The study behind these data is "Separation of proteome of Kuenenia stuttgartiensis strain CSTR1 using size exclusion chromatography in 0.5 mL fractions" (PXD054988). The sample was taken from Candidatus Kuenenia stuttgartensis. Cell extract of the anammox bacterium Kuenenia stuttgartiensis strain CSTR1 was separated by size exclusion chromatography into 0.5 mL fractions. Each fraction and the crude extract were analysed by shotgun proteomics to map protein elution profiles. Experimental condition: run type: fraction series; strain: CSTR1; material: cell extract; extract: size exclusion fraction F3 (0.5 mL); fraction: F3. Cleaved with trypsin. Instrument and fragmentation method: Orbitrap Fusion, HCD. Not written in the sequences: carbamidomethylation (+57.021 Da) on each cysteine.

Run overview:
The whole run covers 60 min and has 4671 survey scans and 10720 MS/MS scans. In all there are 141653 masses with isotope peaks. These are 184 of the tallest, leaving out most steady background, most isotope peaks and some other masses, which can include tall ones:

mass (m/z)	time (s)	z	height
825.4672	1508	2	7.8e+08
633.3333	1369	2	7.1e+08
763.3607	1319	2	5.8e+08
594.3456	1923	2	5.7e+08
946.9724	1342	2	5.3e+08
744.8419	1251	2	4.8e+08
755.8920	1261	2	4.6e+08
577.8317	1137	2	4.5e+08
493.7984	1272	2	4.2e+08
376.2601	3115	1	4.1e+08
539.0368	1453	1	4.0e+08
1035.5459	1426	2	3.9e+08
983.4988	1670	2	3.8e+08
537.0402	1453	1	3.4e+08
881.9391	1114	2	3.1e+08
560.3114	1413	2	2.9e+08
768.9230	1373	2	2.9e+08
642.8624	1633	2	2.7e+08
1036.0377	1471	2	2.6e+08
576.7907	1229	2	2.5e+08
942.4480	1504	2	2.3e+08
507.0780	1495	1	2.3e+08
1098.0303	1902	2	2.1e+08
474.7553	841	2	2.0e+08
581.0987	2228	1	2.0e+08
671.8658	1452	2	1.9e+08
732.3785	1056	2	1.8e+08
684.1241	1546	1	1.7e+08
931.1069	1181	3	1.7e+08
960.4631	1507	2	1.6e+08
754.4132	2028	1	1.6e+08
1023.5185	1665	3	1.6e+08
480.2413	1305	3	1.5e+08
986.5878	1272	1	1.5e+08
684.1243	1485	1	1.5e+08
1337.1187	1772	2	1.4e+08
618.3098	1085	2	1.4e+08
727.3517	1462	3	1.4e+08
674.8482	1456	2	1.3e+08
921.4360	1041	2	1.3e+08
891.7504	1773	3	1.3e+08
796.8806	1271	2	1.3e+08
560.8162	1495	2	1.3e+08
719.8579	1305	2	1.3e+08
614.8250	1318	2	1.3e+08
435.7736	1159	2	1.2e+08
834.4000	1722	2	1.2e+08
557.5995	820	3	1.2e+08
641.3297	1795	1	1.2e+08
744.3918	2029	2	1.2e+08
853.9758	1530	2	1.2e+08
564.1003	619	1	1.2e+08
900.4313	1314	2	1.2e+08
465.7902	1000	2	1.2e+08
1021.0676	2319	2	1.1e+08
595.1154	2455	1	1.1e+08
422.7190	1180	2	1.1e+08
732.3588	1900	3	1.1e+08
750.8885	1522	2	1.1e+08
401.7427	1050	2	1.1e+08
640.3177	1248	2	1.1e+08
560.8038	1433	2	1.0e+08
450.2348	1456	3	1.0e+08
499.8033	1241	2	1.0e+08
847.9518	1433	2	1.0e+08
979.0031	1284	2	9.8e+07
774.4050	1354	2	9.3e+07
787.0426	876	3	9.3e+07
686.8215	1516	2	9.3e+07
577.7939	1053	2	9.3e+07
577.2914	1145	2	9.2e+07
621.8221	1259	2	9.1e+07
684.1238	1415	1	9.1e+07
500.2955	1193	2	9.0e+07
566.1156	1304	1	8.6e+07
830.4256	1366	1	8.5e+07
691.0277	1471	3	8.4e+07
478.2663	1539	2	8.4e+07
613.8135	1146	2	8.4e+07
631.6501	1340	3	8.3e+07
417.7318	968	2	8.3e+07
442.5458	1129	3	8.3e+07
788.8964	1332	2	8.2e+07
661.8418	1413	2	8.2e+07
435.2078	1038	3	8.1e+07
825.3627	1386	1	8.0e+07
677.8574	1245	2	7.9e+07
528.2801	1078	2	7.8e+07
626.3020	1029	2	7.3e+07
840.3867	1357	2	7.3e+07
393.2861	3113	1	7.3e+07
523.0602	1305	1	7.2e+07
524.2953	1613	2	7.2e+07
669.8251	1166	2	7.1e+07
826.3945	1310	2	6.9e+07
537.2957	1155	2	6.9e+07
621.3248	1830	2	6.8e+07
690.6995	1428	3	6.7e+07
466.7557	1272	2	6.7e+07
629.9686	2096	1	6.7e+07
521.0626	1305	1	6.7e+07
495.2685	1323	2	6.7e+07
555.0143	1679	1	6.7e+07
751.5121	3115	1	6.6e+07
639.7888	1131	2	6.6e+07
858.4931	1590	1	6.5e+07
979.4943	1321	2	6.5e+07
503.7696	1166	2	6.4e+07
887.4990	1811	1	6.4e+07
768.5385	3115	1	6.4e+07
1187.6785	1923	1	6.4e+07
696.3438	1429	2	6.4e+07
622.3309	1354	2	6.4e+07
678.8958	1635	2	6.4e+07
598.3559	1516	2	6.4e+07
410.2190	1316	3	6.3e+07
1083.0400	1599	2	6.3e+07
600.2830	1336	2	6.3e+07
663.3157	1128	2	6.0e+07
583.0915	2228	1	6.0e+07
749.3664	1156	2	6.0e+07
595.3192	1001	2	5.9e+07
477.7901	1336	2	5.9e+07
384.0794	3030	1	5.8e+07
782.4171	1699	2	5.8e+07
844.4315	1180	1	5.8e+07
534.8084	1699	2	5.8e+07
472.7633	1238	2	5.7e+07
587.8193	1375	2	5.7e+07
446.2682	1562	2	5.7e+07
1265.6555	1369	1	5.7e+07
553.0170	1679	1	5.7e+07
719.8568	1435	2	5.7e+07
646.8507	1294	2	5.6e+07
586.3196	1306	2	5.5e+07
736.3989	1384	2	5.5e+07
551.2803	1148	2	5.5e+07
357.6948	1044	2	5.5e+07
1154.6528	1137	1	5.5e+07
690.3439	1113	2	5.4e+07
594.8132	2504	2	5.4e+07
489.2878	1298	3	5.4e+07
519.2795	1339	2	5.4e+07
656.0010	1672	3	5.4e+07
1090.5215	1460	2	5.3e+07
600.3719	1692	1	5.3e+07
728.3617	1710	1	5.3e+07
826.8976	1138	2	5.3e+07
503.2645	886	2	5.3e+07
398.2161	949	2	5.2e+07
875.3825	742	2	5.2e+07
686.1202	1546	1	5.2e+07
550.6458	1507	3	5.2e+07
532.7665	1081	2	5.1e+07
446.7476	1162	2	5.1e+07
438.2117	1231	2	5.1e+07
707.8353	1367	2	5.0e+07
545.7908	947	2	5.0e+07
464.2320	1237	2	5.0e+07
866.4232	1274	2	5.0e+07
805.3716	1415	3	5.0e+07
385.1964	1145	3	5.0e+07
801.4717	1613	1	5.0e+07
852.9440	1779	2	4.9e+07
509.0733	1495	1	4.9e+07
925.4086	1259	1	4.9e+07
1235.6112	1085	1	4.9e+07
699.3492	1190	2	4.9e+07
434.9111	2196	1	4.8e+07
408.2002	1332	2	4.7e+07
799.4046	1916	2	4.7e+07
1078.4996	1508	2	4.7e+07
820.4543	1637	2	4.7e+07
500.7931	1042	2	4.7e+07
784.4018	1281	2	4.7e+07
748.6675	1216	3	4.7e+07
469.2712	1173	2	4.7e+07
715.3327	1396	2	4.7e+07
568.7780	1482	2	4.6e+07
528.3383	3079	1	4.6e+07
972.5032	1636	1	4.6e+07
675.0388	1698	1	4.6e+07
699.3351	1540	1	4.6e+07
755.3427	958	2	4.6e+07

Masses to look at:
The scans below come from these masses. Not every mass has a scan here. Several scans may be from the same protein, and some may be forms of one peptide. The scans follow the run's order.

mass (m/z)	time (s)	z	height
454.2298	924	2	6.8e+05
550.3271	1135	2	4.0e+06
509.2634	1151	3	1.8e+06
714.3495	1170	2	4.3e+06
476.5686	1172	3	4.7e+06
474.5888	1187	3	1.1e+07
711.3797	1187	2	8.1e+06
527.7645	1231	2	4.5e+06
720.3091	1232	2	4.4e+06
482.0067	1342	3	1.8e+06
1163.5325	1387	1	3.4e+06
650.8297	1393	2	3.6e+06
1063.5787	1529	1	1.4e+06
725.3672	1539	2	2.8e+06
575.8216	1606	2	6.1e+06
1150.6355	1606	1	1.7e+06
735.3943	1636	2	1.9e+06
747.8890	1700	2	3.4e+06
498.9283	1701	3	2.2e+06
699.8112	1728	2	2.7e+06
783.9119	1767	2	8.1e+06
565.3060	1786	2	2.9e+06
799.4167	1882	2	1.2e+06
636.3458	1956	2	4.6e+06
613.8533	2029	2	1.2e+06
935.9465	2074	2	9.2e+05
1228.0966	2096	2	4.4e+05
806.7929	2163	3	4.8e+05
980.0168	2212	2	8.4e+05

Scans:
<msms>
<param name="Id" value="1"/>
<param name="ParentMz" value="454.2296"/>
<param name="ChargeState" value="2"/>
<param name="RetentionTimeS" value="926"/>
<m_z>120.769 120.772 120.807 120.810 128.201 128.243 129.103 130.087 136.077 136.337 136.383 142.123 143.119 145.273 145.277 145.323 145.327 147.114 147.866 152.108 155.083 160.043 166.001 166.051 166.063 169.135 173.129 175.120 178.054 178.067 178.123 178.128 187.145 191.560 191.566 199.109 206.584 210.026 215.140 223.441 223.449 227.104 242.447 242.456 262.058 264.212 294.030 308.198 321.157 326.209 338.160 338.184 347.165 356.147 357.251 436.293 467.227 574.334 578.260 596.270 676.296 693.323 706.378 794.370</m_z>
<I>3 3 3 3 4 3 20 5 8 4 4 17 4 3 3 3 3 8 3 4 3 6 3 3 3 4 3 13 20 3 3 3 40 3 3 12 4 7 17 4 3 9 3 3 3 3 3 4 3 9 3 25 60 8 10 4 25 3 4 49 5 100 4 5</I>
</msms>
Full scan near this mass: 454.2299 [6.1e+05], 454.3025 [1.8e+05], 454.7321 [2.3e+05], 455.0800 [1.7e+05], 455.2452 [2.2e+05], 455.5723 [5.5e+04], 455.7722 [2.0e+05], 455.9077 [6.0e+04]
Leading candidate: ITPEEYR (confidence 99%)
From: DEAD-box ATP-dependent RNA helicase RhpA (DeaD, Q1Q7A6, Kuenenia stuttgartiensis)
Interpreted peaks: [(693.32, "y_5"), (347.17, "y_5(2+)"), (596.27, "y_4"), (187.15, "a_2"), (338.18, "y_2"), (467.23, "y_3"), (215.14, "b_2"), (175.12, "y_1"), (199.11, "TP internal"), (227.10, "PE internal"), (136.08, "immonium Y"), (356.15, "PEE internal"), (676.30, "y_5-NH3"), (794.37, "y_6"), (578.26, "y_4-H2O"), (338.16, "y_5-H2O(2+)"), (321.16, "y_2-NH3")]

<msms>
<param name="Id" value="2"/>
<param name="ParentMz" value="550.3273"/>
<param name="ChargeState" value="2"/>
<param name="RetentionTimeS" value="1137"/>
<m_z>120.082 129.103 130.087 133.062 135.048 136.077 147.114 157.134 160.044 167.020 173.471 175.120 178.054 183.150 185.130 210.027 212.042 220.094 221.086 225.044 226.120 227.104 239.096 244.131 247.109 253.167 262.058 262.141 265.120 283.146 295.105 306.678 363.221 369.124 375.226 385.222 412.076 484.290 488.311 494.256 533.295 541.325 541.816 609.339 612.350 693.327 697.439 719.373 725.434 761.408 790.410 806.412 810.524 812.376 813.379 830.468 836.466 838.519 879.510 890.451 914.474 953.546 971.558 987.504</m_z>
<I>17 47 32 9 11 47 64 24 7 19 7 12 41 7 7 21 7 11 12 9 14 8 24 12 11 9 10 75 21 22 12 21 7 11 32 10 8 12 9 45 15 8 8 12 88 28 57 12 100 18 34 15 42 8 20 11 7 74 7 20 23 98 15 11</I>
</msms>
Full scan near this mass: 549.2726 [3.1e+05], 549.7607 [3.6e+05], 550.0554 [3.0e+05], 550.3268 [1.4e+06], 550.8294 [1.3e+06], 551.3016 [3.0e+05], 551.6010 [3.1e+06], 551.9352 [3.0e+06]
Leading candidate: IRDVQILDK (confidence 99%)
From: DEAD-box ATP-dependent RNA helicase RhpA (DeaD, Q1Q7A6, Kuenenia stuttgartiensis)
Interpreted peaks: [(725.43, "b_6"), (953.55, "b_8"), (612.35, "b_5"), (262.14, "y_2"), (838.52, "b_7"), (147.11, "y_1"), (697.44, "a_6"), (129.10, "y_1-H2O"), (810.52, "a_7"), (130.09, "y_1-NH3"), (375.23, "y_3"), (306.68, "b_5(2+)"), (484.29, "b_4"), (244.13, "y_2-H2O"), (830.47, "y_7"), (385.22, "b_3"), (253.17, "b_2-NH3"), (488.31, "y_4"), (541.82, "precursor-NH3(2+)"), (541.33, "precursor-H2O(2+)"), (363.22, "b_6(2+)")]

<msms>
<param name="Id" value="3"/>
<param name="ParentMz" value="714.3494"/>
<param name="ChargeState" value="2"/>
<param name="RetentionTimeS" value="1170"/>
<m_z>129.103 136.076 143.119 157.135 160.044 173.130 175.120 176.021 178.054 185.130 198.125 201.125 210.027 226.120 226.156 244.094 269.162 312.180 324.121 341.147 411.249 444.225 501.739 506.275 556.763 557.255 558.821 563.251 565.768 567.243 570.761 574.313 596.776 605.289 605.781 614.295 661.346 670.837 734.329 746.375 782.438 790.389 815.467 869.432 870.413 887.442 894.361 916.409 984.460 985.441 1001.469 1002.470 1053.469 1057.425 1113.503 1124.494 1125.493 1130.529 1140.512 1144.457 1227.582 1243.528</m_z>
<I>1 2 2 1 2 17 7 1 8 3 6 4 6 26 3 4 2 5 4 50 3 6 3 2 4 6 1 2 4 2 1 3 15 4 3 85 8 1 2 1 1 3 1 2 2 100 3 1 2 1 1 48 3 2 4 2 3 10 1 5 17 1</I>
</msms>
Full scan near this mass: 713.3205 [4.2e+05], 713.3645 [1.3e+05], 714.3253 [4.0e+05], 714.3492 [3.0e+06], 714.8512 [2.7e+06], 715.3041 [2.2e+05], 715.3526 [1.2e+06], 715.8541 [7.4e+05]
Leading candidate: SLPQDPESYVHR (confidence 99%)
From: DEAD-box ATP-dependent RNA helicase RhpA (DeaD, Q1Q7A6, Kuenenia stuttgartiensis)
Interpreted peaks: [(887.44, "y_7"), (614.30, "y_10(2+)"), (341.15, "PQD internal"), (1002.47, "y_8"), (226.12, "PQ internal"), (1227.58, "y_10"), (173.13, "a_2"), (1130.53, "y_9"), (661.35, "y_5"), (175.12, "y_1"), (198.13, "PQ-CO internal"), (444.23, "y_7(2+)"), (557.26, "y_9-NH3(2+)"), (312.18, "y_2"), (605.29, "y_10-H2O(2+)"), (556.76, "y_9-H2O(2+)"), (244.09, "QD internal"), (201.13, "b_2"), (1113.50, "y_9-NH3"), (565.77, "y_9(2+)"), (790.39, "y_6"), (605.78, "y_10-NH3(2+)"), (574.31, "y_4"), (501.74, "y_8(2+)"), (411.25, "y_3"), (136.08, "immonium Y"), (870.41, "y_7-NH3"), (869.43, "y_7-H2O"), (567.24, "PQDPE internal"), (984.46, "y_8-H2O"), (670.84, "y_11(2+)"), (985.44, "y_8-NH3")]

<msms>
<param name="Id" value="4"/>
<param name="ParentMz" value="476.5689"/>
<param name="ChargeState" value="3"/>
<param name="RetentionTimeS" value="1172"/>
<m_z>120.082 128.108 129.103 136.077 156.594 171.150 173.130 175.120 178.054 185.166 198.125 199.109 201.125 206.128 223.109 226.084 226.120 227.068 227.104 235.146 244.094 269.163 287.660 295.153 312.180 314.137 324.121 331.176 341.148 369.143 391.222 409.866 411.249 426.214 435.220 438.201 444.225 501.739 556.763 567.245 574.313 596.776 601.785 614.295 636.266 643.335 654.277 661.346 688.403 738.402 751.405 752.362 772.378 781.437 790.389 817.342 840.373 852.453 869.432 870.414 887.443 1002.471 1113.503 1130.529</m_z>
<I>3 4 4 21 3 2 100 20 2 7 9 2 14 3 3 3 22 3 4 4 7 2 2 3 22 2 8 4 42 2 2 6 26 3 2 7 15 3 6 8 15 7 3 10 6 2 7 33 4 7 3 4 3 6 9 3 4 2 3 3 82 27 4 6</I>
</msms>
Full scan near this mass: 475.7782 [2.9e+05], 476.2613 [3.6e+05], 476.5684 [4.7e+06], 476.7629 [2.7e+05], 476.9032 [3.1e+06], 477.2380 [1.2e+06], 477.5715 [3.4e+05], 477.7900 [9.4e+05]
The same neutral mass as scan 3, in a different charge state and at about the same time. Shared peaks include that scan's y_5, y_6, y_7, y_7(2+), y_8, y_8(2+), y_9 and y_10(2+).
Leading candidate: SLPQDPESYVHR (confidence 99%)
From: DEAD-box ATP-dependent RNA helicase RhpA (DeaD, Q1Q7A6, Kuenenia stuttgartiensis)
Interpreted peaks: [(173.13, "a_2"), (887.44, "y_7"), (341.15, "PQD internal"), (661.35, "y_5"), (1002.47, "y_8"), (411.25, "y_3"), (312.18, "y_2"), (226.12, "PQ internal"), (136.08, "immonium Y"), (175.12, "y_1"), (574.31, "y_4"), (444.23, "y_7(2+)"), (201.13, "b_2"), (614.30, "y_10(2+)"), (198.13, "PQ-CO internal"), (790.39, "y_6"), (567.25, "PQDPE internal"), (244.09, "QD internal"), (654.28, "PQDPES internal"), (438.20, "PQDP internal"), (409.87, "y_10(3+)"), (556.76, "y_9-H2O(2+)"), (1130.53, "y_9"), (227.10, "PE internal"), (1113.50, "y_9-NH3"), (331.18, "y_5(2+)"), (869.43, "y_7-H2O"), (870.41, "y_7-NH3"), (772.38, "y_6-H2O"), (295.15, "y_2-NH3"), (206.13, "y_3(2+)"), (501.74, "y_8(2+)"), (156.59, "y_2(2+)"), (314.14, "PES internal"), (199.11, "PE-CO internal"), (435.22, "y_7-H2O(2+)"), (287.66, "y_4(2+)"), (643.34, "y_5-H2O")]

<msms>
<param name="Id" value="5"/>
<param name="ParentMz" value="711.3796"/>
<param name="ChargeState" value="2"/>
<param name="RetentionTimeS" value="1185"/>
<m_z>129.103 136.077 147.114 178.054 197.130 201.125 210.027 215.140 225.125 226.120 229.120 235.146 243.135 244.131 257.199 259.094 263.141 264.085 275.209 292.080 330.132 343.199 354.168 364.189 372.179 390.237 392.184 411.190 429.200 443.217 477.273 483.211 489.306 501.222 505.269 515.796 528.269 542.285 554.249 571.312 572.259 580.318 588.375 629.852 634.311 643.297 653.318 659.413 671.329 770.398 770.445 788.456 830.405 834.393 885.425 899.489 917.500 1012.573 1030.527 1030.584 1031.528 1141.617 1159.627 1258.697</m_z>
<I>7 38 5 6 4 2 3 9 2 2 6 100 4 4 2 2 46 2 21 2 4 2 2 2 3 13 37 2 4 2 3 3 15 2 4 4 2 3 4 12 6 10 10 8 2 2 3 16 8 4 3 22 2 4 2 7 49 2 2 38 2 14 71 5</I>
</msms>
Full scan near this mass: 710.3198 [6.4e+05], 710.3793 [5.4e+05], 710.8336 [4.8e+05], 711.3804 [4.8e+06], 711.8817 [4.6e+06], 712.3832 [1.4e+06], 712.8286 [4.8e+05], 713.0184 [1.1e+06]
Leading candidate: YVEIEEAVVDKK (confidence 99%)
From: DEAD-box ATP-dependent RNA helicase RhpA (DeaD, Q1Q7A6, Kuenenia stuttgartiensis)
Interpreted peaks: [(235.15, "a_2"), (1159.63, "y_10"), (917.50, "y_8"), (263.14, "b_2"), (1030.58, "y_9"), (136.08, "immonium Y"), (392.18, "b_3"), (788.46, "y_7"), (275.21, "y_2"), (659.41, "y_6"), (489.31, "y_4"), (1141.62, "y_10-H2O"), (390.24, "y_3"), (571.31, "y_10-H2O(2+)"), (580.32, "y_10(2+)"), (588.38, "y_5"), (215.14, "EI-CO internal"), (629.85, "y_11(2+)"), (899.49, "y_8-H2O"), (129.10, "y_1-H2O"), (229.12, "VE internal"), (147.11, "y_1"), (1258.70, "y_11"), (243.14, "EI internal"), (515.80, "y_9(2+)"), (429.20, "EEAV internal"), (330.13, "EEA internal"), (244.13, "DK internal"), (505.27, "b_4"), (834.39, "b_7"), (477.27, "a_4"), (372.18, "EIE internal"), (770.45, "y_7-H2O"), (225.13, "EI-H2O internal"), (259.09, "EE internal"), (443.22, "IEEA internal"), (364.19, "a_3"), (257.20, "y_2-H2O"), (634.31, "b_5"), (354.17, "EIE-H2O internal"), (343.20, "VDK internal"), (1012.57, "y_9-H2O"), (501.22, "EIEE internal"), (201.13, "VE-CO internal")]

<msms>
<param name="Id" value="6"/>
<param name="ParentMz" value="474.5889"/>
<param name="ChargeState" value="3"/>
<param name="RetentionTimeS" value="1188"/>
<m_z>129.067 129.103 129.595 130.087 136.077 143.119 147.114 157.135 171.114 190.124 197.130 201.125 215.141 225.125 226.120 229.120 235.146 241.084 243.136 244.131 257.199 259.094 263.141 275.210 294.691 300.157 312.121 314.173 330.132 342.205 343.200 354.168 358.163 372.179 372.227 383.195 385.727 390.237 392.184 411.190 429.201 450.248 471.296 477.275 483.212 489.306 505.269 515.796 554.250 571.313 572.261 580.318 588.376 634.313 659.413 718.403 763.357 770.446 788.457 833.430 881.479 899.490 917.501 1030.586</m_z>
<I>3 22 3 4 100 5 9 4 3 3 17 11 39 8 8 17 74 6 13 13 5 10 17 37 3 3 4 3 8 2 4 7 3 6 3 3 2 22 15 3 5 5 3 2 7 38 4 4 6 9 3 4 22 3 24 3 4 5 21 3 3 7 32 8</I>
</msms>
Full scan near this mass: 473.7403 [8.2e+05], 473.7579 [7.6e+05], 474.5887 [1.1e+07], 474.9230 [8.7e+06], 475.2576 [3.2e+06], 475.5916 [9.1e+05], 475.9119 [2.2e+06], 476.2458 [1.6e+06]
Same neutral mass as scan 5, in a different charge state and at about the same time. Shared peaks include that scan's y_4, y_5, y_6, y_7, y_8, y_9, y_9(2+) and y_10(2+).
Leading candidate: YVEIEEAVVDKK (confidence 99%)
From: DEAD-box ATP-dependent RNA helicase RhpA (DeaD, Q1Q7A6, Kuenenia stuttgartiensis)
Interpreted peaks: [(136.08, "immonium Y"), (235.15, "a_2"), (215.14, "EI-CO internal"), (489.31, "y_4"), (275.21, "y_2"), (917.50, "y_8"), (659.41, "y_6"), (129.10, "y_1-H2O"), (588.38, "y_5"), (390.24, "y_3"), (788.46, "y_7"), (263.14, "b_2"), (229.12, "VE internal"), (392.18, "b_3"), (243.14, "EI internal"), (244.13, "DK internal"), (201.13, "VE-CO internal"), (259.09, "EE internal"), (147.11, "y_1"), (571.31, "y_10-H2O(2+)"), (225.13, "EI-H2O internal"), (1030.59, "y_9"), (330.13, "EEA internal"), (899.49, "y_8-H2O"), (354.17, "EIE-H2O internal"), (241.08, "EE-H2O internal"), (372.18, "EIE internal"), (450.25, "y_8-H2O(2+)"), (257.20, "y_2-H2O"), (770.45, "y_7-H2O"), (429.20, "EEAV internal"), (143.12, "AV-CO internal"), (515.80, "y_9(2+)"), (312.12, "EEA-H2O internal"), (343.20, "VDK internal"), (505.27, "b_4"), (130.09, "y_1-NH3"), (763.36, "b_6"), (580.32, "y_10(2+)"), (471.30, "y_4-H2O"), (634.31, "b_5"), (372.23, "y_3-H2O"), (300.16, "EAV internal"), (314.17, "VVD internal"), (171.11, "AV internal"), (129.60, "y_2-NH3(2+)"), (294.69, "y_5(2+)"), (385.73, "y_7-H2O(2+)"), (342.21, "VEI internal"), (477.28, "a_4")]

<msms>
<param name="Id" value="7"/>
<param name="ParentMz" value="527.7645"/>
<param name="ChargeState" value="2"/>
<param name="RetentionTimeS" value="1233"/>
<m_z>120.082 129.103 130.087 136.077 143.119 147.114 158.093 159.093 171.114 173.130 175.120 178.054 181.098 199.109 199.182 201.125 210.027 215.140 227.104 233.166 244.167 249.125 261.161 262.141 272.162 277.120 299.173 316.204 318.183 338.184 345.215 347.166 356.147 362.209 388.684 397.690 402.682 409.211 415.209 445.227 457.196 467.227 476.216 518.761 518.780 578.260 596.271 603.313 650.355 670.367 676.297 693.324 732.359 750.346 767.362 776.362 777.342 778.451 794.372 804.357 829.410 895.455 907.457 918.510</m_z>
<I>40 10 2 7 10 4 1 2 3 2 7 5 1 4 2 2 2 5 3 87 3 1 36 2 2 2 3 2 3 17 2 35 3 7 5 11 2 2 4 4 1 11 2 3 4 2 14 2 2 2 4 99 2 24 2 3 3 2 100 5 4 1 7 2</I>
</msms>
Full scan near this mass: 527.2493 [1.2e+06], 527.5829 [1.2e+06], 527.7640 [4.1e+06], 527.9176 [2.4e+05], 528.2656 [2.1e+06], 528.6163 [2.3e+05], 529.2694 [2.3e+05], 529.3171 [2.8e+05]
Against scan 1, this peptide measures about 147.07 Da heavier. Shared peaks include that scan's y_1, y_2, y_3, y_4, y_5, y_5(2+) and y_6. Shifted by that mass: that scan's b_2 to 362.21 (b_3 here).
Leading candidate: FITPEEYR (confidence 99%)
From: DEAD-box ATP-dependent RNA helicase RhpA (DeaD, Q1Q7A6, Kuenenia stuttgartiensis)
Interpreted peaks: [(794.37, "y_6"), (693.32, "y_5"), (233.17, "a_2"), (120.08, "immonium F"), (261.16, "b_2"), (347.17, "y_5(2+)"), (338.18, "y_2"), (596.27, "y_4"), (467.23, "y_3"), (397.69, "y_6(2+)"), (175.12, "y_1"), (362.21, "b_3"), (907.46, "y_7"), (136.08, "immonium Y"), (215.14, "IT internal"), (388.68, "y_6-H2O(2+)"), (676.30, "y_5-NH3"), (445.23, "y_7-H2O(2+)"), (199.11, "TP internal"), (518.76, "precursor-H2O(2+)"), (776.36, "y_6-H2O"), (227.10, "PE internal"), (356.15, "PEE internal"), (171.11, "TP-CO internal"), (777.34, "y_6-NH3"), (578.26, "y_4-H2O"), (158.09, "y_1-NH3"), (181.10, "TP-H2O internal"), (457.20, "TPEE internal")]

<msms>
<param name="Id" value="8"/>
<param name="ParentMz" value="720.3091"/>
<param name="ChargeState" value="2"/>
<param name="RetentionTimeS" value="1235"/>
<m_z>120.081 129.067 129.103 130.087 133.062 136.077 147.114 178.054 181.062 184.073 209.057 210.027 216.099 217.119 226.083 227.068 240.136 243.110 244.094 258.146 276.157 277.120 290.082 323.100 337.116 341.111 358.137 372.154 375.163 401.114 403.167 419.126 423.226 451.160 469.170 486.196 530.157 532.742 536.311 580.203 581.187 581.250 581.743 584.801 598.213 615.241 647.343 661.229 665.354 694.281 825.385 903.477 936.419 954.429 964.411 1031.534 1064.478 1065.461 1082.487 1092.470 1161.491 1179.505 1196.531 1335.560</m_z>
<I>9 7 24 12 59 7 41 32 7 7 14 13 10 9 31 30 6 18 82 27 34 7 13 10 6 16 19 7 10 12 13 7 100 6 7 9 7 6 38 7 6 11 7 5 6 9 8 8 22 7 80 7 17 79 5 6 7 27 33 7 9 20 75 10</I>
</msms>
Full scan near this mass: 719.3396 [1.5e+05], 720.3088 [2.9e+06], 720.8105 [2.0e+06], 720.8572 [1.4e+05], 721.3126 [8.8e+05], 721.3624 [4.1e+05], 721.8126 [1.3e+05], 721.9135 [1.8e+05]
Leading candidate: DQNQECEIFEK (confidence 99%)
From: Methyltransferase type 11 domain-containing protein (KsCSTR_34860, Q1Q6X6, Kuenenia stuttgartiensis)
Interpreted peaks: [(423.23, "y_3"), (244.09, "b_2"), (825.39, "y_6"), (954.43, "y_7"), (1196.53, "y_9"), (147.11, "y_1"), (536.31, "y_4"), (276.16, "y_2"), (1082.49, "y_8"), (226.08, "b_2-H2O"), (227.07, "b_2-NH3"), (1065.46, "y_8-NH3"), (258.15, "y_2-H2O"), (129.10, "y_1-H2O"), (665.35, "y_5"), (1179.51, "y_9-NH3"), (358.14, "b_3"), (243.11, "QN internal"), (936.42, "y_7-H2O"), (341.11, "b_3-NH3"), (290.08, "EC internal"), (403.17, "CEI internal"), (130.09, "y_1-NH3"), (401.11, "ECE-H2O internal"), (216.10, "a_2"), (120.08, "immonium F"), (486.20, "b_4"), (615.24, "b_5"), (647.34, "y_5-H2O"), (1064.48, "y_8-H2O"), (419.13, "ECE internal"), (372.15, "NQE internal"), (469.17, "b_4-NH3"), (277.12, "FE internal"), (598.21, "b_5-NH3"), (532.74, "y_8-H2O(2+)")]

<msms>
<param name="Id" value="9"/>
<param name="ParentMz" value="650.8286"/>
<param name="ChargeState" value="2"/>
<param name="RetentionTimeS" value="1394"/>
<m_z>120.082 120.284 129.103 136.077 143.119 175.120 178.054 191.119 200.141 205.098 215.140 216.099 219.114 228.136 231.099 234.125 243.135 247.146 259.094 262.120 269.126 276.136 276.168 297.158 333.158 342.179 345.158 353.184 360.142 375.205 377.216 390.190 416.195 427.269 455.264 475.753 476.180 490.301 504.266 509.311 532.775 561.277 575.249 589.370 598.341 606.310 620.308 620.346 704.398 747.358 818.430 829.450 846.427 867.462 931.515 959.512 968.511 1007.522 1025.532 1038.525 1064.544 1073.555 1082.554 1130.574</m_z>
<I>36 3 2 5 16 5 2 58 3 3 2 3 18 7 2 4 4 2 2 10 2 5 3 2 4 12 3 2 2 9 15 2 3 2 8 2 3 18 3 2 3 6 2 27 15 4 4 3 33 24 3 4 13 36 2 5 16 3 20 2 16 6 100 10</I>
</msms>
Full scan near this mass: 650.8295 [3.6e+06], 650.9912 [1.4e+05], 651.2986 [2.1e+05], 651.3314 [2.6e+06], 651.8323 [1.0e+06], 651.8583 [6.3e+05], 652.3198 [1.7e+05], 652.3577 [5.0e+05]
Leading candidate: no reliable match

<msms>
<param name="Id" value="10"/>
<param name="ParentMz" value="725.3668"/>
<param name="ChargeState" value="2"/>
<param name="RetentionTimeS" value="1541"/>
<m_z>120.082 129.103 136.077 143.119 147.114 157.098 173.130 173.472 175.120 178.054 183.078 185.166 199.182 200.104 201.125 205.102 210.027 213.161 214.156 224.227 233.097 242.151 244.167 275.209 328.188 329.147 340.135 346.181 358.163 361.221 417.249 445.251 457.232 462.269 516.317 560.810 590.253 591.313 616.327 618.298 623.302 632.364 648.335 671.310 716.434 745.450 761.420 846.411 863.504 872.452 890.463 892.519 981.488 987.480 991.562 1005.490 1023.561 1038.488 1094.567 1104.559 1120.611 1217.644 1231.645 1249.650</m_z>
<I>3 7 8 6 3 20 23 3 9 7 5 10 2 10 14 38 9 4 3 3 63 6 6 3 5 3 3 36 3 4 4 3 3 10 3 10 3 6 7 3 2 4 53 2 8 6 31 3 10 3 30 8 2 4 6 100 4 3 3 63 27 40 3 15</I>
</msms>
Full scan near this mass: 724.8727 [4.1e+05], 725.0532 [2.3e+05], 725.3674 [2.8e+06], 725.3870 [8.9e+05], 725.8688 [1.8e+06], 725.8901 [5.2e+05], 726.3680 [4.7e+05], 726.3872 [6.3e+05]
Leading candidate: TMLVDELGETSVR (confidence 99%)
From: Uncharacterized protein (KsCSTR_46530, A0A2C9CGT0, Kuenenia stuttgartiensis)
Interpreted peaks: [(1005.49, "y_9"), (233.10, "b_2"), (1104.56, "y_10"), (648.34, "y_6"), (1217.64, "y_11"), (205.10, "a_2"), (346.18, "b_3"), (761.42, "y_7"), (890.46, "y_8"), (185.17, "LV-CO internal"), (462.27, "y_4"), (175.12, "y_1"), (591.31, "y_5"), (328.19, "LVD internal"), (213.16, "LV internal"), (987.48, "y_9-H2O"), (361.22, "y_3"), (445.25, "b_4"), (872.45, "y_8-H2O"), (358.16, "DEL internal"), (457.23, "LVDE internal"), (671.31, "b_6-H2O")]
Probably mixed in: SIEPMFLEIDKK/2 at m/z 725.39, with y_1 147.11, b_2 201.13, y_2 275.21, y_5 632.36, y_6 745.45, y_7 892.52, y_8 1023.56, y_9 1120.61, y_10 1249.65

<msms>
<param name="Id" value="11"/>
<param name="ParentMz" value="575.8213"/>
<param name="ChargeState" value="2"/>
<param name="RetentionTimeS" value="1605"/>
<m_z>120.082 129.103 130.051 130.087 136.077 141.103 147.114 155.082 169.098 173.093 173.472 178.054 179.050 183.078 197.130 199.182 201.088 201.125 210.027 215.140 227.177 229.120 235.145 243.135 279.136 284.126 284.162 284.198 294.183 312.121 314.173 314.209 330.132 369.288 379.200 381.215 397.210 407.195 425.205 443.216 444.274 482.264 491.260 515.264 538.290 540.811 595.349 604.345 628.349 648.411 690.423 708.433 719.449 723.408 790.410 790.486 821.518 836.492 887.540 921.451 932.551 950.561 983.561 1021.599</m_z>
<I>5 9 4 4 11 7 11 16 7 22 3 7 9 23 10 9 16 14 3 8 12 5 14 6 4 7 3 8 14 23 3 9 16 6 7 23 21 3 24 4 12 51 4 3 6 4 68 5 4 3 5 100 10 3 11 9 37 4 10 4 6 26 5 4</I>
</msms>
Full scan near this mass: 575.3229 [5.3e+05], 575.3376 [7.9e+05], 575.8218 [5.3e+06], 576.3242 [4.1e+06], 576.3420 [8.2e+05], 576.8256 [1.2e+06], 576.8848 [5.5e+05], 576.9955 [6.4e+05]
Leading candidate: EAEILLTSFK (confidence 99%)
From: DEAD-box ATP-dependent RNA helicase RhpA (DeaD, Q1Q7A6, Kuenenia stuttgartiensis)
Interpreted peaks: [(708.43, "y_6"), (595.35, "y_5"), (482.26, "y_4"), (821.52, "y_7"), (950.56, "y_8"), (425.21, "b_4-H2O"), (183.08, "b_2-H2O"), (381.22, "y_3"), (312.12, "b_3-H2O"), (173.09, "a_2"), (330.13, "b_3"), (201.09, "b_2"), (294.18, "y_2"), (227.18, "IL internal"), (147.11, "y_1"), (197.13, "LT-H2O internal"), (199.18, "IL-CO internal"), (129.10, "y_1-H2O"), (215.14, "LT internal"), (243.14, "EI internal"), (538.29, "b_5-H2O"), (932.55, "y_8-H2O"), (120.08, "immonium F"), (690.42, "y_6-H2O"), (1021.60, "y_9"), (443.22, "b_4"), (130.09, "y_1-NH3"), (314.17, "AEI internal")]
Probably mixed in: YVPAAAGFLIK/2 at m/z 575.34, with y_6 648.41, y_7 719.45, y_8 790.49, y_9 887.54

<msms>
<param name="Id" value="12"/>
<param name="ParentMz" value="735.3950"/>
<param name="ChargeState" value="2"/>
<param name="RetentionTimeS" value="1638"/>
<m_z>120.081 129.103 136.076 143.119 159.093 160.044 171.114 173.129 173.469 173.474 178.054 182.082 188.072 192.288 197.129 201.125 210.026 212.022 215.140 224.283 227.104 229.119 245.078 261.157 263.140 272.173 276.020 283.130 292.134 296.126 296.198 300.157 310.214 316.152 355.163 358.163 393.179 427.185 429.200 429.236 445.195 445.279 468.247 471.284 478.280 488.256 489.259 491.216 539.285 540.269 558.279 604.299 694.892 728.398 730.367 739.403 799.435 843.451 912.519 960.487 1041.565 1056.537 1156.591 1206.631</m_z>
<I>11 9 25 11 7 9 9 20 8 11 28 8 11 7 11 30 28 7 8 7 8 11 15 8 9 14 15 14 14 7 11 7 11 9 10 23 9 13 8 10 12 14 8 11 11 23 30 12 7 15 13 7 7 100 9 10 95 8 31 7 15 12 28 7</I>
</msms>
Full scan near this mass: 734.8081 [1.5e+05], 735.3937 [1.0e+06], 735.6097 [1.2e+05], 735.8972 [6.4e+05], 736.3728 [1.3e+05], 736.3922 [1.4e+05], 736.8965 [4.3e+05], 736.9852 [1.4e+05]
Leading candidate: LSLDEIAPADALNK (confidence 99%)
From: DNA mismatch repair protein MutS (mutS, Q1Q295, Kuenenia stuttgartiensis)
Interpreted peaks: [(728.40, "y_7"), (799.44, "y_8"), (912.52, "y_9"), (201.13, "b_2"), (1156.59, "y_11"), (358.16, "LDE internal"), (173.13, "a_2"), (1041.57, "y_10"), (540.27, "b_5-H2O"), (445.28, "y_4"), (558.28, "b_5"), (445.20, "SLDE internal"), (296.20, "b_3-H2O"), (355.16, "APAD internal"), (429.24, "b_4"), (129.10, "y_1-H2O"), (316.15, "SLD internal"), (429.20, "DEIA internal"), (468.25, "PADAL internal"), (261.16, "y_2"), (300.16, "DAL internal")]

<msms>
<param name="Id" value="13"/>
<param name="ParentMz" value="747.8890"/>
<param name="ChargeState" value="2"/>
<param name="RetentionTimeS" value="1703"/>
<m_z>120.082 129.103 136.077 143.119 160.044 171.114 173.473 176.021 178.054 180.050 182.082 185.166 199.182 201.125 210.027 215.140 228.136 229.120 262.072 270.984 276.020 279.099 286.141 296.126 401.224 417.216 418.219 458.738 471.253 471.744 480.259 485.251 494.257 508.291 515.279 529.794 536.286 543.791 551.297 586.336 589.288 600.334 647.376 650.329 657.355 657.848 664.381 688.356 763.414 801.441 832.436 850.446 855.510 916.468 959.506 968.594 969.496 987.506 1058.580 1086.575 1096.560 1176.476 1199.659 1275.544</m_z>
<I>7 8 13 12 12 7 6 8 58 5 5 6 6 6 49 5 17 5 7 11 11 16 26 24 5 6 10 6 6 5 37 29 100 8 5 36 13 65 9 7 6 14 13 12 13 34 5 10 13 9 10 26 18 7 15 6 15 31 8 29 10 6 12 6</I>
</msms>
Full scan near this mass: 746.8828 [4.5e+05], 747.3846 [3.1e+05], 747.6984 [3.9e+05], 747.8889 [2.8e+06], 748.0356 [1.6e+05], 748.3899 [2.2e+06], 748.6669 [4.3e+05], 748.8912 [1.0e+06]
Leading candidate: GLDIHNLSHVINY (confidence 99%)
From: DEAD-box ATP-dependent RNA helicase RhpA (DeaD, Q1Q7A6, Kuenenia stuttgartiensis)
Interpreted peaks: [(494.26, "b_9(2+)"), (543.79, "b_10(2+)"), (987.51, "b_9"), (485.25, "b_9-H2O(2+)"), (1086.58, "b_10"), (286.14, "b_3"), (850.45, "b_8"), (296.13, "y_2"), (228.14, "NL internal"), (279.10, "y_2-NH3"), (969.50, "b_9-H2O"), (959.51, "y_8"), (600.33, "b_11(2+)"), (657.36, "b_12(2+)"), (536.29, "b_5"), (763.41, "b_7"), (136.08, "immonium Y"), (650.33, "b_6"), (143.12, "a_2"), (1199.66, "b_11"), (832.44, "b_8-H2O"), (1096.56, "y_9"), (1058.58, "a_10"), (508.29, "a_5"), (171.11, "b_2"), (471.25, "y_8-H2O(2+)"), (417.22, "b_8-NH3(2+)"), (201.13, "LS internal"), (182.08, "y_1"), (471.74, "y_8-NH3(2+)"), (229.12, "LD internal")]

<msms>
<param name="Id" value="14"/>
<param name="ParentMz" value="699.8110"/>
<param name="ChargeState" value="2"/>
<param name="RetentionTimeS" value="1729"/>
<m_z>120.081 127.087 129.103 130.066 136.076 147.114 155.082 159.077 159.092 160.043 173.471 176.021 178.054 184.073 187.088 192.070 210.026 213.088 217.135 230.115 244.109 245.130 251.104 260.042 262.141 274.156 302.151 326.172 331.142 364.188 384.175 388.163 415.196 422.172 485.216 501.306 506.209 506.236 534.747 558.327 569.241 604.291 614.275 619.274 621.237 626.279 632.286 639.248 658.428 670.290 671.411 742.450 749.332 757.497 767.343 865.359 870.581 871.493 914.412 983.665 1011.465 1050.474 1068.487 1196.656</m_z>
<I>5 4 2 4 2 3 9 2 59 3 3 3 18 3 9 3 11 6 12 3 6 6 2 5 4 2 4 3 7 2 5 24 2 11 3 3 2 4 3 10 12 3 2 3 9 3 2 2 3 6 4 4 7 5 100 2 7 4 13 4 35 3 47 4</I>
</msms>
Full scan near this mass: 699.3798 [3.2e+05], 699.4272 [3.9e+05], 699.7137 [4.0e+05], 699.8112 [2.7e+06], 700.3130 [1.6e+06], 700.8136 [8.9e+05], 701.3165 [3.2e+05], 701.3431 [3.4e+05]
Leading candidate: SGWGPFPTFCDK (confidence 99%)
From: Methyltransferase type 11 domain-containing protein (KsCSTR_34860, Q1Q6X6, Kuenenia stuttgartiensis)
Interpreted peaks: [(767.34, "y_6"), (159.09, "immonium W"), (1068.49, "y_9"), (1011.47, "y_8"), (388.16, "b_4"), (914.41, "y_7"), (569.24, "y_4"), (217.14, "PF-CO internal"), (422.17, "y_3"), (621.24, "PTFCD internal"), (155.08, "GP internal"), (331.14, "b_3"), (749.33, "y_6-H2O"), (244.11, "GW internal"), (670.29, "y_5"), (245.13, "PF internal"), (384.18, "y_6(2+)"), (120.08, "immonium F"), (506.24, "y_8(2+)"), (262.14, "y_2"), (302.15, "GPF internal"), (127.09, "GP-CO internal"), (534.75, "y_9(2+)"), (147.11, "y_1"), (619.27, "y_10-NH3(2+)"), (1050.47, "y_9-H2O"), (604.29, "a_6"), (485.22, "b_5"), (632.29, "b_6"), (129.10, "y_1-H2O"), (506.21, "PTFC internal"), (614.28, "b_6-H2O")]

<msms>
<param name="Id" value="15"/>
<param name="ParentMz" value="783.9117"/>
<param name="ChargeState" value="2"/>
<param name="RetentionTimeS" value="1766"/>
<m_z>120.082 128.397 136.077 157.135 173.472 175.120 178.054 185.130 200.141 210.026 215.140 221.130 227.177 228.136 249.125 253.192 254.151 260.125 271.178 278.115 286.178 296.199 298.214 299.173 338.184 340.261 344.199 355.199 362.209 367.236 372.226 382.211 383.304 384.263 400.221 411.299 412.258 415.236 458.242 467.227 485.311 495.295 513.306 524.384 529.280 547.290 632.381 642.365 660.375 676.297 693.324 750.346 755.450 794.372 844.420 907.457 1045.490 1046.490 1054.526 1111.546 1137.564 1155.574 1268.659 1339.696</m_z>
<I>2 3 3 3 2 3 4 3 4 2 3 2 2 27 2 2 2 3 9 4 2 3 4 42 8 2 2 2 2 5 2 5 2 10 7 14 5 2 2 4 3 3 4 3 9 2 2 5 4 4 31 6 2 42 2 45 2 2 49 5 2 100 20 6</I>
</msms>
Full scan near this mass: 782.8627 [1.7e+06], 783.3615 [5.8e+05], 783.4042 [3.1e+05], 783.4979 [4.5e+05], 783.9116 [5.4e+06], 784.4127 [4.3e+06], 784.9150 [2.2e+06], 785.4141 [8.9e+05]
Compared with scan 7, the neutral mass is about 512.29 Da heavier. The peaks in common include scan 7's y_1, y_2, y_3, y_5, y_6 and y_7.
Leading candidate: GGIAITFITPEEYR (confidence 99%)
From: DEAD-box ATP-dependent RNA helicase RhpA (DeaD, Q1Q7A6, Kuenenia stuttgartiensis)
Interpreted peaks: [(1155.57, "y_9"), (1054.53, "y_8"), (907.46, "y_7"), (299.17, "b_4"), (794.37, "y_6"), (693.32, "y_5"), (228.14, "b_3"), (1268.66, "y_10"), (384.26, "a_5"), (271.18, "a_4"), (338.18, "y_2"), (1339.70, "y_11"), (642.37, "b_7-H2O"), (412.26, "b_5"), (298.21, "IAI internal"), (676.30, "y_5-NH3"), (660.38, "b_7"), (200.14, "a_3"), (513.31, "b_6"), (467.23, "y_3"), (136.08, "immonium Y"), (175.12, "y_1"), (185.13, "IA internal"), (495.30, "b_6-H2O"), (485.31, "a_6"), (157.14, "IA-CO internal"), (215.14, "IT internal"), (286.18, "AIT internal"), (1137.56, "y_9-H2O"), (120.08, "immonium F"), (632.38, "a_7"), (249.13, "TF internal"), (362.21, "ITF internal"), (344.20, "ITF-H2O internal"), (755.45, "b_8-H2O"), (221.13, "TF-CO internal")]

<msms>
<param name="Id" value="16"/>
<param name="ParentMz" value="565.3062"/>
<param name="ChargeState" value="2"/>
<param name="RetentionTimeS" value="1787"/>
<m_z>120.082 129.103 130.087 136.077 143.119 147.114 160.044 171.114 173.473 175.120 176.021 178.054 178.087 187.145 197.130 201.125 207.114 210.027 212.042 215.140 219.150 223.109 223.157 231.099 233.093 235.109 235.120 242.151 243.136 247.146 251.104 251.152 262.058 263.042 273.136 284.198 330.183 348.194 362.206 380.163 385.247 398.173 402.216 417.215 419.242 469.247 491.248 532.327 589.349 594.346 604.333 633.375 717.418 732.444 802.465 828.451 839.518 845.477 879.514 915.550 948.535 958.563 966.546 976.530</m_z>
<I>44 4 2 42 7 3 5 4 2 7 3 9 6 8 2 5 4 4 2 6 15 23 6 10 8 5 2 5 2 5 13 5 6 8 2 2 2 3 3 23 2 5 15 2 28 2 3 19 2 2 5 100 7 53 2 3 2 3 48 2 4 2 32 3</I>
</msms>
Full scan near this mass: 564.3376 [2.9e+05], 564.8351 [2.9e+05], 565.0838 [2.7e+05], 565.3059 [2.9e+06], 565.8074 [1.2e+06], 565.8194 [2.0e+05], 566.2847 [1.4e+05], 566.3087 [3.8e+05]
Leading candidate: YSFVTLPFR (confidence 99%)
From: DEAD-box ATP-dependent RNA helicase RhpA (DeaD, Q1Q7A6, Kuenenia stuttgartiensis)
Interpreted peaks: [(633.38, "y_5"), (732.44, "y_6"), (879.51, "y_7"), (120.08, "immonium F"), (136.08, "immonium Y"), (966.55, "y_8"), (419.24, "y_3"), (223.11, "a_2"), (380.16, "b_3-H2O"), (532.33, "y_4"), (219.15, "FV-CO internal"), (402.22, "y_3-NH3"), (251.10, "b_2"), (187.15, "TL-CO internal"), (233.09, "b_2-H2O"), (175.12, "y_1"), (215.14, "TL internal"), (398.17, "b_3"), (201.13, "VT internal"), (247.15, "FV internal"), (235.11, "SF internal"), (207.11, "SF-CO internal"), (948.54, "y_8-H2O"), (348.19, "FVT internal"), (330.18, "FVT-H2O internal"), (197.13, "TL-H2O internal")]
Probably mixed in: GILQLLETNK/2 at m/z 564.83, with y_1 147.11, b_2 171.11, b_3 284.20, y_3 362.21, y_4 491.25, y_5 604.33, y_6 717.42, y_7 845.48, y_8 958.56

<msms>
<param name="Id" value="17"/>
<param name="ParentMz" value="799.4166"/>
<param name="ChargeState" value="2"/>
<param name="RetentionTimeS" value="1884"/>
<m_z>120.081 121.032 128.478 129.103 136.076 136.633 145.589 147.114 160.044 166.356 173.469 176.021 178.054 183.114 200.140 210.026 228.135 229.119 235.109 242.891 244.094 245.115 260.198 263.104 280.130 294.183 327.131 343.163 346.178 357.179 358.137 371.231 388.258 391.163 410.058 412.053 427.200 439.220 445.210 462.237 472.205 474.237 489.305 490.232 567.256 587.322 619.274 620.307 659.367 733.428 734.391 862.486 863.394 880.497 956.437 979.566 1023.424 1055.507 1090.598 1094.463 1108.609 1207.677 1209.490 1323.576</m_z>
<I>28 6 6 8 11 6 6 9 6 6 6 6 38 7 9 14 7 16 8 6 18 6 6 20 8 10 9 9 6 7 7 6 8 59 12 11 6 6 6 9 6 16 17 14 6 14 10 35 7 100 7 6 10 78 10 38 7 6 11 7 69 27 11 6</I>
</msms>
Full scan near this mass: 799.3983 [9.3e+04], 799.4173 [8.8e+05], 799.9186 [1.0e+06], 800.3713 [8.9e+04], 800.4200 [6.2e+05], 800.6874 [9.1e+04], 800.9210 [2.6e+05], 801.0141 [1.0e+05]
Leading candidate: FDQVEVFPFTQIK (confidence 99%)
From: Uncharacterized protein (KsCSTR_46530, A0A2C9CGT0, Kuenenia stuttgartiensis)
Interpreted peaks: [(733.43, "y_6"), (880.50, "y_7"), (1108.61, "y_9"), (391.16, "b_3"), (979.57, "y_8"), (120.08, "immonium F"), (1207.68, "y_10"), (263.10, "b_2"), (244.09, "DQ internal"), (489.31, "y_4"), (474.24, "PFTQ internal"), (229.12, "VE internal"), (490.23, "b_4"), (587.32, "PFTQI internal"), (1090.60, "y_9-H2O"), (619.27, "b_5"), (462.24, "a_4"), (343.16, "DQV internal"), (200.14, "QV-CO internal"), (147.11, "y_1"), (235.11, "a_2"), (129.10, "y_1-H2O"), (388.26, "y_3"), (228.14, "QV internal"), (357.18, "QVE internal"), (659.37, "y_11-H2O(2+)"), (862.49, "y_7-H2O"), (260.20, "y_2"), (472.21, "DQVE internal"), (371.23, "y_3-NH3"), (346.18, "PFT internal")]

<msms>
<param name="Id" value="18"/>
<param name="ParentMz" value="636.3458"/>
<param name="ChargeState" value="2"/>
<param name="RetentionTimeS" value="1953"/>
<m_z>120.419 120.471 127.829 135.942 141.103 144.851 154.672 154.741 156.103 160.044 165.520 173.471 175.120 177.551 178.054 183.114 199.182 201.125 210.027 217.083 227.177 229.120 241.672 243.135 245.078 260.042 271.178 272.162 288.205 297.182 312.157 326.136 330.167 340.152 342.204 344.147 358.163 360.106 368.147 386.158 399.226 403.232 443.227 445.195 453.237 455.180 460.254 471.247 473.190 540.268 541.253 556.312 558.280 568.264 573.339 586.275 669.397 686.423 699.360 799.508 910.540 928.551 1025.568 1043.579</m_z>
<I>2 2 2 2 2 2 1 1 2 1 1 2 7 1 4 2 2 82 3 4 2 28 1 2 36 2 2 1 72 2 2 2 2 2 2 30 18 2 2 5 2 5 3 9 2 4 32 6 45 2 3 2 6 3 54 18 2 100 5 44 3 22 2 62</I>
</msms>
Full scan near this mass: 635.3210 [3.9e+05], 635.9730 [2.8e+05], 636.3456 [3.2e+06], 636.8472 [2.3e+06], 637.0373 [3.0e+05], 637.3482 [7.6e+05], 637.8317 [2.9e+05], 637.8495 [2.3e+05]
Leading candidate: DIDEIIIGDLR (confidence 99%)
From: Methyltransferase type 11 domain-containing protein (KsCSTR_34860, Q1Q6X6, Kuenenia stuttgartiensis)
Interpreted peaks: [(686.42, "y_6"), (201.13, "a_2"), (288.21, "y_2"), (1043.58, "y_9"), (573.34, "y_5"), (473.19, "b_4"), (799.51, "y_7"), (245.08, "DE internal"), (460.25, "y_4"), (344.15, "b_3"), (229.12, "b_2"), (928.55, "y_8"), (358.16, "IDE internal"), (586.28, "b_5"), (445.20, "a_4"), (175.12, "y_1"), (558.28, "a_5"), (471.25, "IDEI internal"), (403.23, "y_3"), (699.36, "b_6"), (455.18, "b_4-H2O"), (217.08, "DE-CO internal"), (568.26, "b_5-H2O"), (443.23, "y_4-NH3"), (910.54, "y_8-H2O"), (326.14, "b_3-H2O"), (340.15, "IDE-H2O internal"), (556.31, "y_5-NH3"), (271.18, "y_2-NH3"), (1025.57, "y_9-H2O"), (227.18, "II internal"), (243.14, "EI internal"), (669.40, "y_6-NH3"), (399.23, "IIGD internal"), (199.18, "II-CO internal")]

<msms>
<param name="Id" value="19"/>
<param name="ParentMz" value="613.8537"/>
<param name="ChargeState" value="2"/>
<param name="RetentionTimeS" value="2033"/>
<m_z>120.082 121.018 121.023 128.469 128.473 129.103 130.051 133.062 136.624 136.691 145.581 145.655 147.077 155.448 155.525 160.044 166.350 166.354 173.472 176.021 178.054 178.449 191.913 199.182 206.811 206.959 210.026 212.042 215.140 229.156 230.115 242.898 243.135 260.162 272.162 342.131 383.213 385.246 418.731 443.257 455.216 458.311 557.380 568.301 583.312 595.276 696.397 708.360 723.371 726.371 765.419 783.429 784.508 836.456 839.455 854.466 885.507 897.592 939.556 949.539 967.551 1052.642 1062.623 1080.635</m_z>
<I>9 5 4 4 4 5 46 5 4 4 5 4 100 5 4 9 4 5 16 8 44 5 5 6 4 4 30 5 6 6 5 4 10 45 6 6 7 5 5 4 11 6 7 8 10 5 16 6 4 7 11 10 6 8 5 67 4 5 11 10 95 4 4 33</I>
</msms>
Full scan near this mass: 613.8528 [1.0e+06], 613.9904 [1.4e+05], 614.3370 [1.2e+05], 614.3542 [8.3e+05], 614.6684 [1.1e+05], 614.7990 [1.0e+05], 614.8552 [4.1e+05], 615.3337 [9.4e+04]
Leading candidate: KPEDIISALLQ (confidence 99%)
From: DEAD-box ATP-dependent RNA helicase RhpA (DeaD, Q1Q7A6, Kuenenia stuttgartiensis)
Interpreted peaks: [(147.08, "y_1"), (967.55, "b_9"), (854.47, "b_8"), (130.05, "y_1-NH3"), (260.16, "y_2"), (1080.64, "b_10"), (696.40, "b_6"), (765.42, "b_7-H2O"), (455.22, "PEDI internal"), (939.56, "a_9"), (583.31, "b_5"), (949.54, "b_9-H2O"), (783.43, "b_7"), (243.14, "y_2-NH3"), (836.46, "b_8-H2O"), (568.30, "PEDII internal"), (383.21, "b_7-H2O(2+)"), (342.13, "PED internal"), (272.16, "ISA internal"), (418.73, "b_8-H2O(2+)"), (385.25, "IISA internal"), (1052.64, "a_10"), (1062.62, "b_10-H2O")]

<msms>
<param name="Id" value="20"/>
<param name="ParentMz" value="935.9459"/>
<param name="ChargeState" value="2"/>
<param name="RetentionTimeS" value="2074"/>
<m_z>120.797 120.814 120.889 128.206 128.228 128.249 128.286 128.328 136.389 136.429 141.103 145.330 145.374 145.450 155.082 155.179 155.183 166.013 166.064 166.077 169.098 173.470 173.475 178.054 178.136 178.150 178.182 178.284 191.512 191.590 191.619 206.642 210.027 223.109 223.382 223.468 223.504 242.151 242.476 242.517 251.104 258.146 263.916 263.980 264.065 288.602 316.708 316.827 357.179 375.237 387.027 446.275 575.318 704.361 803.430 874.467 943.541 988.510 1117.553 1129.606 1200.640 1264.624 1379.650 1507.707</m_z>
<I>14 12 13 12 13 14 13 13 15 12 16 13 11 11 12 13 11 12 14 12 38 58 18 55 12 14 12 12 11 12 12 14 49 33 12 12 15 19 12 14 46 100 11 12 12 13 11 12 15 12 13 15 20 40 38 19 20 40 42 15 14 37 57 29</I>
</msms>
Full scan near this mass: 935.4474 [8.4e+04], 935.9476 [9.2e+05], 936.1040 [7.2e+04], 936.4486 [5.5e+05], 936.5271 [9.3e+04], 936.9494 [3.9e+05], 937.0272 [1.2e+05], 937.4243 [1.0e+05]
Leading candidate: SYIQDFENAVEEASIR (confidence 99%)
From: Putative type-2 restriction enzyme CfrBI (KsCSTR_42940, Q1PX74, Kuenenia stuttgartiensis)
Interpreted peaks: [(1379.65, "y_12"), (251.10, "b_2"), (1117.55, "y_10"), (704.36, "y_6"), (988.51, "y_9"), (803.43, "y_7"), (1264.62, "y_11"), (223.11, "a_2"), (1507.71, "y_13"), (575.32, "y_5"), (874.47, "y_8"), (446.28, "y_4"), (357.18, "IQD internal"), (375.24, "y_3")]

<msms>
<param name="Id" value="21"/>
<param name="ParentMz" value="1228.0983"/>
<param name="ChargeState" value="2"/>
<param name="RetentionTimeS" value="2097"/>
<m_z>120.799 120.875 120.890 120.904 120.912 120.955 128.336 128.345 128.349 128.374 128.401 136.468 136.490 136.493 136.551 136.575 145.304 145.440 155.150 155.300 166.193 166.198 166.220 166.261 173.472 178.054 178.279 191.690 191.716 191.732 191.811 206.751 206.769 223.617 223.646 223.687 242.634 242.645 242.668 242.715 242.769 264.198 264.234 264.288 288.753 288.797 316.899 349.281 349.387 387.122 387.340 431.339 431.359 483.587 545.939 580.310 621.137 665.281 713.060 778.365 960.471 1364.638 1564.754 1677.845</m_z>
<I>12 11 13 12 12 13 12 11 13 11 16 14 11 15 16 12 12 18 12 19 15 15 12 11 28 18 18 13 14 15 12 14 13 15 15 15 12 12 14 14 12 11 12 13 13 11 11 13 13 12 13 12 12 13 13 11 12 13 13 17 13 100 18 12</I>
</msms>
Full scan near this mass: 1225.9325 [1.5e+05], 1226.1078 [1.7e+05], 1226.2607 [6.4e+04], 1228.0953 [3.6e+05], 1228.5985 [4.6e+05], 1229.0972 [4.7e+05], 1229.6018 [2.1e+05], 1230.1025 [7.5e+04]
Leading candidate: LGYDSEILSIPEDQLSDYLER (confidence 90%)
From: Putative type-2 restriction enzyme CfrBI (KsCSTR_42940, Q1PX74, Kuenenia stuttgartiensis)
Interpreted peaks: [(1364.64, "y_11"), (1564.75, "y_13"), (778.37, "b_7"), (665.28, "b_6"), (1677.85, "y_14"), (580.31, "y_4")]

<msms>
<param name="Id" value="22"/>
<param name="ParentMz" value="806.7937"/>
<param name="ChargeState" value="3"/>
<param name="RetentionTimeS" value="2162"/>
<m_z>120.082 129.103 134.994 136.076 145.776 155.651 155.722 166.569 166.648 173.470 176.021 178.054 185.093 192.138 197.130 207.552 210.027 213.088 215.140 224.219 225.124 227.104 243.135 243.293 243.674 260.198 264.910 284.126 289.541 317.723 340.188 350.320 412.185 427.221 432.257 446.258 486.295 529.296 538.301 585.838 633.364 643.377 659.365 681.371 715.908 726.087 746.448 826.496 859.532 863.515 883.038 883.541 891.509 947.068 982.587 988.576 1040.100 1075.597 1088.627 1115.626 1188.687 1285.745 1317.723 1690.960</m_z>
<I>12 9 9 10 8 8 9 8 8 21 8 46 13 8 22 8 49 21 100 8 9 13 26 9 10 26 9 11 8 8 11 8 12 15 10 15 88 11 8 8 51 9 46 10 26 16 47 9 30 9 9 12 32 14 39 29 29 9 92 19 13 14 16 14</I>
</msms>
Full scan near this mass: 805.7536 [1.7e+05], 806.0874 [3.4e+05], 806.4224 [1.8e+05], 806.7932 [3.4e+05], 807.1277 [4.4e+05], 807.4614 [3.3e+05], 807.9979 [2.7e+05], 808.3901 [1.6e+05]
Leading candidate: ELPDAQIRPIPSLEILFPELK (confidence 99%)
From: Similar to acriflavine resistance protein F (acrF, Q1Q0Q0, Kuenenia stuttgartiensis)
Interpreted peaks: [(215.14, "a_2"), (1088.63, "y_19(2+)"), (486.30, "y_4"), (633.36, "y_5"), (746.45, "y_6"), (659.37, "b_12(2+)"), (982.59, "y_17(2+)"), (859.53, "y_7"), (988.58, "y_8"), (1040.10, "y_18(2+)"), (715.91, "b_13(2+)"), (243.14, "b_2"), (260.20, "y_2"), (213.09, "PD internal"), (1115.63, "b_10-H2O"), (726.09, "y_19(3+)"), (1317.72, "b_12"), (427.22, "PSLE internal"), (1285.75, "y_11"), (947.07, "y_16(2+)"), (227.10, "PE internal"), (185.09, "PS internal"), (1188.69, "y_10"), (412.19, "PDAQ internal"), (883.54, "y_15(2+) isotope"), (120.08, "immonium F"), (340.19, "b_3"), (284.13, "PDA internal"), (681.37, "PDAQIR internal"), (225.12, "b_2-H2O"), (129.10, "y_1-H2O"), (883.04, "y_15(2+)"), (826.50, "y_14(2+)"), (643.38, "y_11(2+)")]

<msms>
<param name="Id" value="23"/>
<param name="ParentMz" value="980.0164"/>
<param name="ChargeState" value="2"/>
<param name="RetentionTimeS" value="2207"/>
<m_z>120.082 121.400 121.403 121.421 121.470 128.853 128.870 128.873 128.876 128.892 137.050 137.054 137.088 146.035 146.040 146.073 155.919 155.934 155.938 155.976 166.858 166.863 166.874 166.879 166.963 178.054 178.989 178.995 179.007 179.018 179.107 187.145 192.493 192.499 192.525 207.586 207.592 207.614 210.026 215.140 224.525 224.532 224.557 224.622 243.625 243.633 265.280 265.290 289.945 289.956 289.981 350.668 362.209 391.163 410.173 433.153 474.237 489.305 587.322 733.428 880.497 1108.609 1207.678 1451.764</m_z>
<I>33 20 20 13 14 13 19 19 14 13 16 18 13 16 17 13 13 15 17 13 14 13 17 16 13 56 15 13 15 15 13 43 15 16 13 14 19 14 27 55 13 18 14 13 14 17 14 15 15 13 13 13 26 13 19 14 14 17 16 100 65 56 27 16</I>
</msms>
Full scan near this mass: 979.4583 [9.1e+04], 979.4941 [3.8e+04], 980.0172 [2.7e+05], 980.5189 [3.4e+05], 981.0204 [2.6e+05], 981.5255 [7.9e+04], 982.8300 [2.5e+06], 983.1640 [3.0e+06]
Relative to scan 17, the neutral mass is about 361.20 Da heavier. Shared peaks include that scan's y_4, y_6, y_7, y_9 and y_10.
Leading candidate: TLFFDQVEVFPFTQIK (confidence 90%)
From: Uncharacterized protein (KsCSTR_46530, A0A2C9CGT0, Kuenenia stuttgartiensis)
Interpreted peaks: [(733.43, "y_6"), (880.50, "y_7"), (1108.61, "y_9"), (215.14, "b_2"), (187.15, "a_2"), (120.08, "immonium F"), (1207.68, "y_10"), (362.21, "b_3"), (410.17, "FFD internal"), (489.31, "y_4"), (587.32, "PFTQI internal"), (474.24, "PFTQ internal"), (391.16, "FDQ internal")]

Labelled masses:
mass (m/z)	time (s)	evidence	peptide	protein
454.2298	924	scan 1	ITPEEYR	DeaD
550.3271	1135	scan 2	IRDVQILDK	DeaD
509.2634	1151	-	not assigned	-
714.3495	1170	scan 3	SLPQDPESYVHR	DeaD
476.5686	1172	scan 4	SLPQDPESYVHR	DeaD
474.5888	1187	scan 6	YVEIEEAVVDKK	DeaD
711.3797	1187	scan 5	YVEIEEAVVDKK	DeaD
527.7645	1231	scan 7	FITPEEYR	DeaD
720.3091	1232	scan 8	DQNQECEIFEK	Methyltransferase type 11 domain-containing protein (Q1Q6X6)
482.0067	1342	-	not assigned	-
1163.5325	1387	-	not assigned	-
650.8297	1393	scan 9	not assigned	-
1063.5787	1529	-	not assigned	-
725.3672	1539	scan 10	TMLVDELGETSVR	Uncharacterized protein (A0A2C9CGT0)
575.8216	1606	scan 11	EAEILLTSFK	DeaD
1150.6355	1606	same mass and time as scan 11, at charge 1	EAEILLTSFK	DeaD
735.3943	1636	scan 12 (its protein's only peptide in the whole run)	LSLDEIAPADALNK	mutS (rests on one peptide)
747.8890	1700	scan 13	GLDIHNLSHVINY	DeaD
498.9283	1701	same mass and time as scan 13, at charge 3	GLDIHNLSHVINY	DeaD
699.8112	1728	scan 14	SGWGPFPTFCDK	Methyltransferase type 11 domain-containing protein (Q1Q6X6)
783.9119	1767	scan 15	GGIAITFITPEEYR	DeaD
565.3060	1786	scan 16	YSFVTLPFR	DeaD
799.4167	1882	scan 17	FDQVEVFPFTQIK	Uncharacterized protein (A0A2C9CGT0)
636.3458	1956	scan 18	DIDEIIIGDLR	Methyltransferase type 11 domain-containing protein (Q1Q6X6)
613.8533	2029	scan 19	KPEDIISALLQ	DeaD
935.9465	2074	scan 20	SYIQDFENAVEEASIR	Putative type-2 restriction enzyme CfrBI (Q1PX74)
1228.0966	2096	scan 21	LGYDSEILSIPEDQLSDYLER	Putative type-2 restriction enzyme CfrBI (Q1PX74)
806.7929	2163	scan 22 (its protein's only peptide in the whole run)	ELPDAQIRPIPSLEILFPELK	acrF (rests on one peptide)
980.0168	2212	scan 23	TLFFDQVEVFPFTQIK	Uncharacterized protein (A0A2C9CGT0)

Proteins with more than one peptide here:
- Scans 1, 2, 3, 4, 5, 6, 7, 11, 13, 15, 16 and 19: 10 peptides of DEAD-box ATP-dependent RNA helicase RhpA (DeaD, Q1Q7A6, Kuenenia stuttgartiensis). These scans cover residues 304-328, 338-351, 411-421, 433-444 and 479-506 of its 524 residues.
- Scans 8, 14 and 18: 3 peptides of Methyltransferase type 11 domain-containing protein (KsCSTR_34860, Q1Q6X6, Kuenenia stuttgartiensis). These scans cover residues 6-16, 70-80 and 160-171 of its 236 residues.
- Scans 10, 17 and 23: 3 peptides of Uncharacterized protein (KsCSTR_46530, A0A2C9CGT0, Kuenenia stuttgartiensis). These scans cover residues 56-71 and 101-113 of its 139 residues.
- Scans 20 and 21: 2 peptides of Putative type-2 restriction enzyme CfrBI (KsCSTR_42940, Q1PX74, Kuenenia stuttgartiensis). These scans cover residues 127-142 and 333-353 of its 396 residues.